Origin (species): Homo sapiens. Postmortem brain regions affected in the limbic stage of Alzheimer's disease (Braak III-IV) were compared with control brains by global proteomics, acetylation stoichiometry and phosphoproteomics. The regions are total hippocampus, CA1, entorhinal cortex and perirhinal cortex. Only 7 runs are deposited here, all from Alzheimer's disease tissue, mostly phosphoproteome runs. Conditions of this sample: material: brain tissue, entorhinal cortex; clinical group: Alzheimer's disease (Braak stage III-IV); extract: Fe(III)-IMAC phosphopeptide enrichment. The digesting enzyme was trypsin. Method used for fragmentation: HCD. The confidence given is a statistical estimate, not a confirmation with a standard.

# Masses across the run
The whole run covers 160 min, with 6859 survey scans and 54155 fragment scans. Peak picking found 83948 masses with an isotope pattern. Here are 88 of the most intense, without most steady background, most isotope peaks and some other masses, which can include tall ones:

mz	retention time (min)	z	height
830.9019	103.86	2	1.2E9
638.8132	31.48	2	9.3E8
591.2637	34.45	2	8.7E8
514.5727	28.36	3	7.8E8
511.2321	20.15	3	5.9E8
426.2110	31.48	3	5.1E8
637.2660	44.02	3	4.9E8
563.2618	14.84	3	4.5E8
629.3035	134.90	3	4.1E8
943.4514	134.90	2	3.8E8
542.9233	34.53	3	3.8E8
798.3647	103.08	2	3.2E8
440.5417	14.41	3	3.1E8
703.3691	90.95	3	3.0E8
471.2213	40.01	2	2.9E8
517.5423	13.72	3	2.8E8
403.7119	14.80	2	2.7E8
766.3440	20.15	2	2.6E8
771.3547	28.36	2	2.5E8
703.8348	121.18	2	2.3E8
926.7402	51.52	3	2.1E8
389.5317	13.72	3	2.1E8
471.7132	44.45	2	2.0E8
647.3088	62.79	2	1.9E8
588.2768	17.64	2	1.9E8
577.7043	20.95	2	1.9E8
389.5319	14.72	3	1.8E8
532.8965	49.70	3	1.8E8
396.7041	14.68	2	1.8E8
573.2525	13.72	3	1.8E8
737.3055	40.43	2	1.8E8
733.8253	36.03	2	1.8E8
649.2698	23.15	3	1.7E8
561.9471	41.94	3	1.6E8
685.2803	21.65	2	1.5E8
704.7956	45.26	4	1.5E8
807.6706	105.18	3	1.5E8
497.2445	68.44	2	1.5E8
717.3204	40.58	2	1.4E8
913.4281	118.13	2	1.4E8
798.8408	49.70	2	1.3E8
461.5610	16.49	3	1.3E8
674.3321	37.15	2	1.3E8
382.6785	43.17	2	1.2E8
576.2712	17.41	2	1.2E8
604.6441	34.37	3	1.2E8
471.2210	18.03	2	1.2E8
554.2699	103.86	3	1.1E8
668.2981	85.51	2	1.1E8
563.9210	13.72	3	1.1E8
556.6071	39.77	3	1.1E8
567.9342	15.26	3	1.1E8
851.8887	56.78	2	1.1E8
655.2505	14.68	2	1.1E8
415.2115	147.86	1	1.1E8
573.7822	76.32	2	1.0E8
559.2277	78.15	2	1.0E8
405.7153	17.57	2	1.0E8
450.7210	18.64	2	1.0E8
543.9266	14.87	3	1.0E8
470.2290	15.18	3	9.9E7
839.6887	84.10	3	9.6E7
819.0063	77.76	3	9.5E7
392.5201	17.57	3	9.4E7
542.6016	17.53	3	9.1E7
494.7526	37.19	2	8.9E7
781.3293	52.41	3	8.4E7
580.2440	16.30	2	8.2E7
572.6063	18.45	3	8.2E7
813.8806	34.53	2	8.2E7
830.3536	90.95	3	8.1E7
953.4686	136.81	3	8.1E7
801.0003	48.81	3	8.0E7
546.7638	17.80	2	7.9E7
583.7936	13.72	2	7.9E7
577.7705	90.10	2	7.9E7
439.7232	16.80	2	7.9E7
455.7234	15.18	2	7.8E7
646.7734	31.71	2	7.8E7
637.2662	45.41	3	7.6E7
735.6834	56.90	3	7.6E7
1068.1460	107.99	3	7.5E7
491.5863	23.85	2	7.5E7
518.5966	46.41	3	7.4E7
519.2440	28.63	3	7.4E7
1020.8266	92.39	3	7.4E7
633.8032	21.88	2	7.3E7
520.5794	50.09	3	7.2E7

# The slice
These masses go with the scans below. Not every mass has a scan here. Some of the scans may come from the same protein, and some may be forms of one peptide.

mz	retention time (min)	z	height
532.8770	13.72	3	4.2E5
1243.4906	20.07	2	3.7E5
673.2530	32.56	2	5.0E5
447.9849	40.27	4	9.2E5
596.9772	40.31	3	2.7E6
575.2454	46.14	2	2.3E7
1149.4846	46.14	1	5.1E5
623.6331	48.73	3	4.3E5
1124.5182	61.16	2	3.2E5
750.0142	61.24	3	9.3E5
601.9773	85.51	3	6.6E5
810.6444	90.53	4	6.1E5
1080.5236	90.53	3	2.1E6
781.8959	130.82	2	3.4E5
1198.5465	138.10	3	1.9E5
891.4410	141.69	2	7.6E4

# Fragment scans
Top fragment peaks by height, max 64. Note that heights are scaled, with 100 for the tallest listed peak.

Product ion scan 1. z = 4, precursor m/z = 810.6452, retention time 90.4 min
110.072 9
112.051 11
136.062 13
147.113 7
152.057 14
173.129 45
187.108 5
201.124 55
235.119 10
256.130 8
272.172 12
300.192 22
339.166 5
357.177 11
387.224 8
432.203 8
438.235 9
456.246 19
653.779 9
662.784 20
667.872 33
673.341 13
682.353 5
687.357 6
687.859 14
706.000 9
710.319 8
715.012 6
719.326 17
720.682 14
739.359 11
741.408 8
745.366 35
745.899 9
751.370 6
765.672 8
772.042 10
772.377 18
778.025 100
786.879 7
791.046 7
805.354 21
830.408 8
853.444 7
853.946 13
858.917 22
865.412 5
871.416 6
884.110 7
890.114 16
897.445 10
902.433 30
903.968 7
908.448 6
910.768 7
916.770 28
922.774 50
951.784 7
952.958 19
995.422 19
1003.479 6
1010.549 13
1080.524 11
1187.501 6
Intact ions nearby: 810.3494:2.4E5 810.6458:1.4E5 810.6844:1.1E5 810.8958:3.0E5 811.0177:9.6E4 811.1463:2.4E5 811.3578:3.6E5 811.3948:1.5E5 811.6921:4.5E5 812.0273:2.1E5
Annotation: 432.203 is y3; 741.408 is y6; 1010.549 is y9; 667.872 is y12²⁺; 751.370 is y13²⁺; 830.408 is y15²⁺; 858.917 is y16²⁺; 902.433 is y17²⁺; 952.958 is y18²⁺; 1003.479 is y19²⁺; 720.682 is y21³⁺; 772.042 is y23³⁺; 791.046 is y24³⁺; 871.416 is y27³⁺; 922.774 is y29³⁺; 951.784 is y30³⁺; 201.124 is b2; 300.192 is b3; 387.224 is b4; 1080.524 is b13; 745.899 is y14-H3PO4²⁺; 853.444 is y17-H3PO4²⁺; 903.968 is y18-H3PO4²⁺; 456.246 is b5-H2O; 908.448 is b11-H2O; 173.129 is a2; 187.108 is internal VS; 256.130 is internal PGT; 339.166 is internal SPGP; 357.177 is internal PGTT; 772.377 is y23³⁺ M+1; 853.946 is y17-H3PO4²⁺ M+1
Assignment: TVVSSPGPGSGPGPGTTSGASS(ph)PARPATPLVPC(cam)R - fairly confident

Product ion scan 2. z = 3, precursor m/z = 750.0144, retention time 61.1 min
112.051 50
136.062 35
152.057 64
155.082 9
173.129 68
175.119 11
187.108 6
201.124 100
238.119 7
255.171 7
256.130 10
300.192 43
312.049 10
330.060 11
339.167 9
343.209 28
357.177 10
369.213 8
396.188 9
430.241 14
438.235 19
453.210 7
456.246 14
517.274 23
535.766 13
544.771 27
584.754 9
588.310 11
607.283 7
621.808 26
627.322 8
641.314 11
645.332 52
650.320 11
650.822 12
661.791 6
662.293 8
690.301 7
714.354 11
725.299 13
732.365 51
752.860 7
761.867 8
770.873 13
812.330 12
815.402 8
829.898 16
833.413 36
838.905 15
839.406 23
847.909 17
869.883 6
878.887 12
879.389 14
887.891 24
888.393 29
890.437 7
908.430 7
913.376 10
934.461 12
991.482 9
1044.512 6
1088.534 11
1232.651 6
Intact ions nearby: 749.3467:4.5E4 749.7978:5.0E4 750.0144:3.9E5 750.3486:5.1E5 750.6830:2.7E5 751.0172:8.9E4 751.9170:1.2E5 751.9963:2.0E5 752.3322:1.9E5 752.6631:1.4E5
Annotation: 175.119 is y1; 343.209 is y3; 430.241 is y4; 517.274 is y5; 588.310 is y6; 645.332 is y7; 732.365 is y8; 833.413 is y9; 934.461 is y10; 991.482 is y11; 1088.534 is y12; 544.771 is y12²⁺; 621.808 is y14²⁺; 650.320 is y15²⁺; 770.873 is y18²⁺; 847.909 is y20²⁺; 201.124 is b2; 300.192 is b3; 627.322 is y7-H2O; 714.354 is y8-H2O; 815.402 is y9-H2O; 535.766 is y12-H2O²⁺; 641.314 is y15-H2O²⁺; 761.867 is y18-H2O²⁺; 838.905 is y20-H2O²⁺; 369.213 is b4-H2O; 456.246 is b5-H3PO4; 173.129 is a2; 155.082 is internal PG; 187.108 is internal VS; 238.119 is internal PGT-H2O; 256.130 is internal PGT; 357.177 is internal PGTT; 396.188 is internal PGPGS; 453.210 is internal PGPGSG; 650.822 is y15²⁺ M+1; 839.406 is y20-H2O²⁺ M+1
Assignment: TVVSS(ph)PGPGSGPGPGTTSGASSPAR - leaning; else TVVSSPGPGS(ph)GPGPGTTSGASSPAR - doubtful; else TVVS(ph)SPGPGSGPGPGTTSGASSPAR - doubtful
The peaks do not settle the modification site.

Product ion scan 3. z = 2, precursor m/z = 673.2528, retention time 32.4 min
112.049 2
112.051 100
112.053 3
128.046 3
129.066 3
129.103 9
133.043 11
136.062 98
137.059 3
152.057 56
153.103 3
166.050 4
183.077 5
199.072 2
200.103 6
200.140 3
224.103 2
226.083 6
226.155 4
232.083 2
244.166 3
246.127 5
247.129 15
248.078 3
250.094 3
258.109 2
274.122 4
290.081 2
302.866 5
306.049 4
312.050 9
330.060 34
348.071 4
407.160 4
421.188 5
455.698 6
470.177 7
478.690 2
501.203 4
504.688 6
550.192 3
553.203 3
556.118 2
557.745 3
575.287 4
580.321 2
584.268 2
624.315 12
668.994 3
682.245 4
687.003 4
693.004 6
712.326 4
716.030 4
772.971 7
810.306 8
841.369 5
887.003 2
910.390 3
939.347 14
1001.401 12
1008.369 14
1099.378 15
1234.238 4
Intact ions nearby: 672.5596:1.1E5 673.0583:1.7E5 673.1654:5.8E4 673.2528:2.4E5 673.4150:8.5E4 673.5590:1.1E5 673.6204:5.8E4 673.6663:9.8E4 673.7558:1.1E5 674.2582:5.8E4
Annotation: 247.129 is y2; 407.160 is y3; 200.140 is b2; 553.203 is b5; 682.245 is b6; 810.306 is b7; 939.347 is b8; 470.177 is b8²⁺; 1099.378 is b9; 550.192 is b9²⁺; 584.268 is b6-H3PO4; 712.326 is b7-H3PO4; 841.369 is b8-H3PO4; 421.188 is b8-H3PO4²⁺; 1001.401 is b9-H3PO4; 501.203 is b9-H3PO4²⁺; 557.745 is b10-H3PO4²⁺; 133.043 is immonium C(cam)
Assignment: KAS(ph)GEEQEC(cam)LD - confident

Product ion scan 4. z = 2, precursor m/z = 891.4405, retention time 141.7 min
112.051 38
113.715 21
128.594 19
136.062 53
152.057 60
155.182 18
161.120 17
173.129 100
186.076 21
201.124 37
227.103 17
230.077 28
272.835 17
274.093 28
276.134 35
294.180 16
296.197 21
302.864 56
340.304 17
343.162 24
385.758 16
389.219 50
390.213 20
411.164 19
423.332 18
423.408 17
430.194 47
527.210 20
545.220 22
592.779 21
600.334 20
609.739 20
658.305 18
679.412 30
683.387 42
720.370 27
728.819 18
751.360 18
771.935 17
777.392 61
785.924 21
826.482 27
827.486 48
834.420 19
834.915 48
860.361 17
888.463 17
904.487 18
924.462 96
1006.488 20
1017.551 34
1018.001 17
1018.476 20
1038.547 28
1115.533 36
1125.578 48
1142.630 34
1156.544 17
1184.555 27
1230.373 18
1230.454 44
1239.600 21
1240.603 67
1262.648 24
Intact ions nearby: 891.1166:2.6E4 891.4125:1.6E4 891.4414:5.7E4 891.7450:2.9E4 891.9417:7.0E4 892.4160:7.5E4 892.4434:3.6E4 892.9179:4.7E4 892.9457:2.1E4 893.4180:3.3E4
Annotation: 411.164 is y3; 720.370 is y6; 777.392 is y7; 924.462 is y8; 1239.600 is y11; 201.124 is b2; 430.194 is b4; 658.305 is b6; 679.412 is y7-H3PO4; 826.482 is y8-H3PO4; 173.129 is a2; 343.162 is internal IND
Assignment: SINDLDSIFGPVLS(ph)PK - confident

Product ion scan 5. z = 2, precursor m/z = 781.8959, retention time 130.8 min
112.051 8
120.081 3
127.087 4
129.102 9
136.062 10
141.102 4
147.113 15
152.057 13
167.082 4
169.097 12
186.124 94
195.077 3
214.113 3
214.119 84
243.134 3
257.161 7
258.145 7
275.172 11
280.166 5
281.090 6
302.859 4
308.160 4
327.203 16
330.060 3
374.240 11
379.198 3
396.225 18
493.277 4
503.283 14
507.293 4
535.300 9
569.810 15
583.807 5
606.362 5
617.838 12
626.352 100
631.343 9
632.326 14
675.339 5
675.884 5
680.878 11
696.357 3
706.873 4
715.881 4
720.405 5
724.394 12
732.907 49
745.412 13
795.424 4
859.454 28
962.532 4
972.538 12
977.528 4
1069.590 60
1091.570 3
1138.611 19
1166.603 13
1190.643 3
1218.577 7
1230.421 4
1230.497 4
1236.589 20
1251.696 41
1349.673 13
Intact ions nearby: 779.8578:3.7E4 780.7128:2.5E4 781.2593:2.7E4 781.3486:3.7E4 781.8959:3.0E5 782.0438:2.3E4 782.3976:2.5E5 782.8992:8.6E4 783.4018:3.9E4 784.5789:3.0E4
Annotation: 147.113 is y1; 275.172 is y2; 374.240 is y3; 503.283 is y4; 632.326 is y5; 745.412 is y6; 859.454 is y7; 972.538 is y8; 1069.590 is y9; 535.300 is y9²⁺; 1236.589 is y10; 1349.673 is y11; 675.339 is y11²⁺; 214.119 is b2; 327.203 is b3; 129.102 is y1-H2O; 257.161 is y2-H2O; 258.145 is y2-NH3; 1138.611 is y10-H3PO4; 1218.577 is y10-H2O; 569.810 is y10-H3PO4²⁺; 1251.696 is y11-H3PO4; 626.352 is y11-H3PO4²⁺; 675.884 is y12-H3PO4²⁺; 396.225 is b4-H3PO4; 493.277 is b5-H3PO4; 606.362 is b6-H3PO4; 720.405 is b7-H3PO4; 962.532 is b9-H3PO4; 1091.570 is b10-H3PO4; 1190.643 is b11-H3PO4; 186.124 is a2; 732.907 is parent-H3PO4²⁺; 243.134 is internal LE; 281.090 is internal LS(ph); 696.357 is internal PLNLEE
Assignment: NVLS(ph)PLNLEEVQK - confident

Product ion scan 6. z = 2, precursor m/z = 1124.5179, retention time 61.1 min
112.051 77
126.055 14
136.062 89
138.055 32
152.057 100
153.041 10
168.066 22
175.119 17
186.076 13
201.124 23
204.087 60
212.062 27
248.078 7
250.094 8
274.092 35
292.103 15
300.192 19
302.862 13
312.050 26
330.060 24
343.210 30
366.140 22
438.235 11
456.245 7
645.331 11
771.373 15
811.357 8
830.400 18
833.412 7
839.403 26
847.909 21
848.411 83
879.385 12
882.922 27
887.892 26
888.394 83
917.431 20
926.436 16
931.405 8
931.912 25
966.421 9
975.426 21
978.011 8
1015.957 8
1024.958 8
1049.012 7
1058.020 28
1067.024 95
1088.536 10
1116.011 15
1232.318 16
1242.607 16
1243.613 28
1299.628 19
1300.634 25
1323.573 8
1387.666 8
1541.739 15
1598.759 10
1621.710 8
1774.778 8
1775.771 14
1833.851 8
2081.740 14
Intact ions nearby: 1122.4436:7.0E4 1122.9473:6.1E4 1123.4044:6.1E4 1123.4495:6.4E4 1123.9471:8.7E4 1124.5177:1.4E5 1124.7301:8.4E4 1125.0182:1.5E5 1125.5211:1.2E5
Annotation: 175.119 is y1; 343.210 is y3; 645.331 is y7; 833.412 is y9; 1088.536 is y12; 1242.607 is y14; 1299.628 is y15; 1774.778 is y20; 887.892 is y20²⁺; 931.405 is y21²⁺; 201.124 is b2; 300.192 is b3; 917.431 is y10-NH3; 879.385 is y20-NH3²⁺; 456.245 is b5-H2O; 1116.011 is parent-NH3²⁺; 1300.634 is y15 M+1; 1775.771 is y20 M+1
Assignment: TVVSSPGPGS(ph)GPGPGTTSGASSPAR - tentative; else TVVSS(ph)PGPGSGPGPGTTSGASSPAR - doubtful; else TVVS(ph)SPGPGSGPGPGTTSGASSPAR - doubtful
The peaks do not settle the modification site.

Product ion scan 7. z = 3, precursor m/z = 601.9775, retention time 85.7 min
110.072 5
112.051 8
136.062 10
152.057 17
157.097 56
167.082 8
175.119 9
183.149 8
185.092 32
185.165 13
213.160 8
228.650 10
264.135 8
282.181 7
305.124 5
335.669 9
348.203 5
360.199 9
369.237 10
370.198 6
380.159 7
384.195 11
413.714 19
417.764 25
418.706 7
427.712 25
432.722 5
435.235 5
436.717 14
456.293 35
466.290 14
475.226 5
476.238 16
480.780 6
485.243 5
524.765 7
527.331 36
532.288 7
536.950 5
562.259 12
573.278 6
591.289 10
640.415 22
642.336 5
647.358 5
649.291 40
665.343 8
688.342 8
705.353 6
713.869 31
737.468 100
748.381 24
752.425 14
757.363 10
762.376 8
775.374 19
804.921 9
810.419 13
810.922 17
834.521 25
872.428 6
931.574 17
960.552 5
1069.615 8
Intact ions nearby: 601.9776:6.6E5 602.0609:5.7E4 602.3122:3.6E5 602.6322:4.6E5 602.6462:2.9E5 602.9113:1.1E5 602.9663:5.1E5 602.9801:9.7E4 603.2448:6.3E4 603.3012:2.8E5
Annotation: 175.119 is y1; 456.293 is y4; 228.650 is y4²⁺; 527.331 is y5; 640.415 is y6; 737.468 is y7; 369.237 is y7²⁺; 834.521 is y8; 417.764 is y8²⁺; 931.574 is y9; 466.290 is y9²⁺; 705.353 is y13²⁺; 810.419 is y15²⁺; 185.092 is b2; 532.288 is b5; 167.082 is b2-H2O; 264.135 is b3-H2O; 688.342 is b7-H2O; 775.374 is b8-H3PO4; 872.428 is b9-H3PO4; 436.717 is b9-H3PO4²⁺; 485.243 is b10-H3PO4²⁺; 157.097 is a2; 282.181 is internal PIA; 348.203 is internal PIH; 435.235 is internal PIHS; 110.072 is immonium H; 810.922 is y15²⁺ M+1
Assignment: SPPIHSSS(ph)PPPIAPLAR - tentative; else SPPIHS(ph)SSPPPIAPLAR - doubtful; else SPPIHSS(ph)SPPPIAPLAR - doubtful
The peaks do not settle the modification site.

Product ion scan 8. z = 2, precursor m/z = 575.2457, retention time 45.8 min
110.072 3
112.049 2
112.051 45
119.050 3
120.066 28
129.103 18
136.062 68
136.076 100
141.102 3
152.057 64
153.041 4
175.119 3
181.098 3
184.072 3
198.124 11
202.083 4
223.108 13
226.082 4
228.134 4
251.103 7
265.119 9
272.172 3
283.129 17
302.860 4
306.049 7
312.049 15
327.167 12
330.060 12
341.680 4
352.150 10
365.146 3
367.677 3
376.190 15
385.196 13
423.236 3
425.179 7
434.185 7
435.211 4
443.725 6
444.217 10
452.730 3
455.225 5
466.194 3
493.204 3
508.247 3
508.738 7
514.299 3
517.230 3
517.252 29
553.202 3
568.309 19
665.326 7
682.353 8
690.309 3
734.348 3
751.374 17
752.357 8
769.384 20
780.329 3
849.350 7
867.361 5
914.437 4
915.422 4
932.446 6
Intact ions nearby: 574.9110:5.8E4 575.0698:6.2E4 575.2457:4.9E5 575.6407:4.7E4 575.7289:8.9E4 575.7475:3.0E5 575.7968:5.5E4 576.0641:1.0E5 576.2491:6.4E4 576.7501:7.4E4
Annotation: 120.066 is y1; 283.129 is y2; 553.202 is b4; 780.329 is b6; 867.361 is b7; 434.185 is b7²⁺; 265.119 is y2-H2O; 352.150 is y3-H2O; 466.194 is y4-H2O; 198.124 is b2-H3PO4; 327.167 is b3-H3PO4; 455.225 is b4-H3PO4; 568.309 is b5-H3PO4; 682.353 is b6-H3PO4; 341.680 is b6-H3PO4²⁺; 769.384 is b7-H3PO4; 849.350 is b7-H2O; 385.196 is b7-H3PO4²⁺; 425.179 is b7-H2O²⁺; 932.446 is b8-H3PO4; 184.072 is internal NS-H2O; 202.083 is internal NS; 223.108 is internal SY-CO; 228.134 is internal LN; 251.103 is internal SY; 365.146 is internal NSY; 136.076 is immonium Y
Assignment: S(ph)KEQLNSYT - confident

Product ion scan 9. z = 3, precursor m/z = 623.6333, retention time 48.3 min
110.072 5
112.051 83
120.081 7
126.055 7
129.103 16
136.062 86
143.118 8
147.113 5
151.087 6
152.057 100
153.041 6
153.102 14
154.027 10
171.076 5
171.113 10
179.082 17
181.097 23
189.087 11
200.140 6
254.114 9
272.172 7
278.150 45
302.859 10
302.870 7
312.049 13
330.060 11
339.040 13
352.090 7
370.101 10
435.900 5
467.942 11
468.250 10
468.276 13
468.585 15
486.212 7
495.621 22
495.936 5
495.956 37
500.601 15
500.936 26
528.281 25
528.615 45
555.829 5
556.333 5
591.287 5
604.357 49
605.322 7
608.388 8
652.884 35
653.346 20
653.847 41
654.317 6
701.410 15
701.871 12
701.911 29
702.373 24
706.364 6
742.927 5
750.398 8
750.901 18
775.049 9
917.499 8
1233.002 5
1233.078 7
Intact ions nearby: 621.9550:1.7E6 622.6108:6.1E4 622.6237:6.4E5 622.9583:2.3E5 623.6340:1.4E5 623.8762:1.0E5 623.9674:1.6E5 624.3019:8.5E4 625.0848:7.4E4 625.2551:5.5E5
Annotation: 147.113 is y1; 653.346 is y11²⁺; 701.871 is y12²⁺; 750.398 is y13²⁺; 500.601 is y13³⁺; 189.087 is b2; 370.101 is b3; 129.103 is y1-H2O; 555.829 is y10-H3PO4²⁺; 604.357 is y11-H3PO4²⁺; 652.884 is y12-H3PO4²⁺; 701.410 is y13-H3PO4²⁺; 171.076 is b2-H2O; 352.090 is b3-H2O; 500.936 is y13³⁺ M+1; 556.333 is y10-H3PO4²⁺ M+1
Assignment: STT(ph)PPPPPPRPPS(ph)RPK - leaning; else S(ph)TTPPPPPPRPPS(ph)RPK - doubtful
The peaks do not settle the modification site.

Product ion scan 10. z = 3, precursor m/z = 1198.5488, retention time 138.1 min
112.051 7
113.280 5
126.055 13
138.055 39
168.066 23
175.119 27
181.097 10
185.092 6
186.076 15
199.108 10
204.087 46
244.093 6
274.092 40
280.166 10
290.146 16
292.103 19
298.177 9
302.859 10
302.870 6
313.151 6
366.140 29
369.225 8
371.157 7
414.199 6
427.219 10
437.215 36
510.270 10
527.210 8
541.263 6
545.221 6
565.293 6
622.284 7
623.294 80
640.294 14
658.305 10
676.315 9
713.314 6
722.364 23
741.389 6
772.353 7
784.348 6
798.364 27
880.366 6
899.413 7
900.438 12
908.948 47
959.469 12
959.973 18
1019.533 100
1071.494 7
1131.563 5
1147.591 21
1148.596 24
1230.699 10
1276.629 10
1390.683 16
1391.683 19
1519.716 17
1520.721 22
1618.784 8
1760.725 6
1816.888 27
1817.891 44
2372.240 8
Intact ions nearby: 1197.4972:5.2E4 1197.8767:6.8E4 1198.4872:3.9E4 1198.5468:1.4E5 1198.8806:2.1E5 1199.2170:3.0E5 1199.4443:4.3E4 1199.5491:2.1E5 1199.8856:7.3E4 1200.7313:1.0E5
Annotation: 175.119 is y1; 290.146 is y2; 437.215 is y3; 623.294 is y4; 722.364 is y5; 1019.533 is y8; 510.270 is y8²⁺; 1147.591 is y9; 1276.629 is y10; 1390.683 is y11; 1519.716 is y12; 1618.784 is y13; 1816.888 is y15; 908.948 is y15²⁺; 959.469 is y16²⁺; 676.315 is b7; 565.293 is y9-H2O²⁺; 900.438 is y15-NH3²⁺; 371.157 is b4-H2O; 545.221 is b6-H2O; 658.305 is b7-H2O; 181.097 is internal TP-H2O; 185.092 is internal PS; 199.108 is internal TP; 244.093 is internal EN; 280.166 is internal PTV-H2O; 298.177 is internal PTV; 313.151 is internal QPS; 427.219 is internal PTVE; 541.263 is internal PTVEN; 959.973 is y16²⁺ M+1; 1148.596 is y9 M+1; 1391.683 is y11 M+1; 1520.721 is y12 M+1; 1817.891 is y15 M+1
Assignment: AESTSSISS(ph)TNSLSAATTPTVENEQPSLVWFDR at M+1 - doubtful; else AESTSSIS(ph)STNSLSAATTPTVENEQPSLVWFDR at M+1 - doubtful; else AESTSSISSTNS(ph)LSAATTPTVENEQPSLVWFDR at M+1 - doubtful; else AESTSSISSTNSLS(ph)AATTPTVENEQPSLVWFDR at M+1 - doubtful
The peaks do not settle the modification site.

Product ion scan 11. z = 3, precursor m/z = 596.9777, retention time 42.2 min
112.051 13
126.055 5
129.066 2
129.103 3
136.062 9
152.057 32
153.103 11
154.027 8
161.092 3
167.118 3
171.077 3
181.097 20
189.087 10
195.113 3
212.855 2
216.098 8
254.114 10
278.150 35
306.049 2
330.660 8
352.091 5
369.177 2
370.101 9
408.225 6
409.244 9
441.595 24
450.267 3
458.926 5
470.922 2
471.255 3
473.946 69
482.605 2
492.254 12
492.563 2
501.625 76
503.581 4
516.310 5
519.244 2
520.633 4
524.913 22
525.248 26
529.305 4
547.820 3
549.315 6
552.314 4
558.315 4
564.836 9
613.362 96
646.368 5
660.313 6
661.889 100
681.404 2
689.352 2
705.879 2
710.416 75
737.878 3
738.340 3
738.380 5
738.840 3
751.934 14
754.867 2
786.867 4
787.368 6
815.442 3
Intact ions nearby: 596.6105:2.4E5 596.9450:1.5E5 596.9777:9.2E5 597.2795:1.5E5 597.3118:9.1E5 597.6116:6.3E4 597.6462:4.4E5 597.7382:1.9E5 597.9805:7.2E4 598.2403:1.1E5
Annotation: 681.404 is y6; 516.310 is y9²⁺; 564.836 is y10²⁺; 613.362 is y11²⁺; 661.889 is y12²⁺; 710.416 is y13²⁺; 473.946 is y13³⁺; 189.087 is b2; 370.101 is b3; 129.103 is y1-H2O; 751.934 is y14-H3PO4²⁺; 171.077 is b2-H2O; 352.091 is b3-H2O; 369.177 is b4-H3PO4; 161.092 is a2
Assignment: STT(ph)PPPPPPRPPSRPK - fairly confident

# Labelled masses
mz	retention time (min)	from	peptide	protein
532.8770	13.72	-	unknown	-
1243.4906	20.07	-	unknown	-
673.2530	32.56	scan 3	KAS(ph)GEEQEC(cam)LD	PURG
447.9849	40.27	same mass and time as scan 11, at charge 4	STT(ph)PPPPPPRPPSRPK	SGIP1
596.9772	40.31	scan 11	STT(ph)PPPPPPRPPSRPK	SGIP1
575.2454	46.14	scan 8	S(ph)KEQLNSYT	GPM6B
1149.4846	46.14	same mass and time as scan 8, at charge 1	S(ph)KEQLNSYT	GPM6B
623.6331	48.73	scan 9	STT(ph)PPPPPPRPPS(ph)RPK (site uncertain)	SGIP1
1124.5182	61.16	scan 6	TVVSSPGPGS(ph)GPGPGTTSGASSPAR (site uncertain)	SGIP1
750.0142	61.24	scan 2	TVVSS(ph)PGPGSGPGPGTTSGASSPAR (site uncertain)	SGIP1
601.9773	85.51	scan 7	SPPIHSSS(ph)PPPIAPLAR (site uncertain)	SGIP1
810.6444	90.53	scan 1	TVVSSPGPGSGPGPGTTSGASS(ph)PARPATPLVPC(cam)R	SGIP1
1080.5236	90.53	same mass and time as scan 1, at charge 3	TVVSSPGPGSGPGPGTTSGASS(ph)PARPATPLVPC(cam)R	SGIP1
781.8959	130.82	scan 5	NVLS(ph)PLNLEEVQK	SGIP1
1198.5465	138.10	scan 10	AESTSSISS(ph)TNSLSAATTPTVENEQPSLVWFDR at M+1 (only a guess)	SGIP1, if the peptide is right
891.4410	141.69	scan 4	SINDLDSIFGPVLS(ph)PK	SGIP1

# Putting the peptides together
- Scans 1, 2, 4, 5, 6, 7, 9 and 11: 6 peptides of SH3-containing GRB2-like protein 3-interacting protein 1 (SGIP1, Q9BQI5). These scans cover residues 287-302, 369-381, 421-470 and 486-502 of its 828 residues. Scan 10 may belong here too.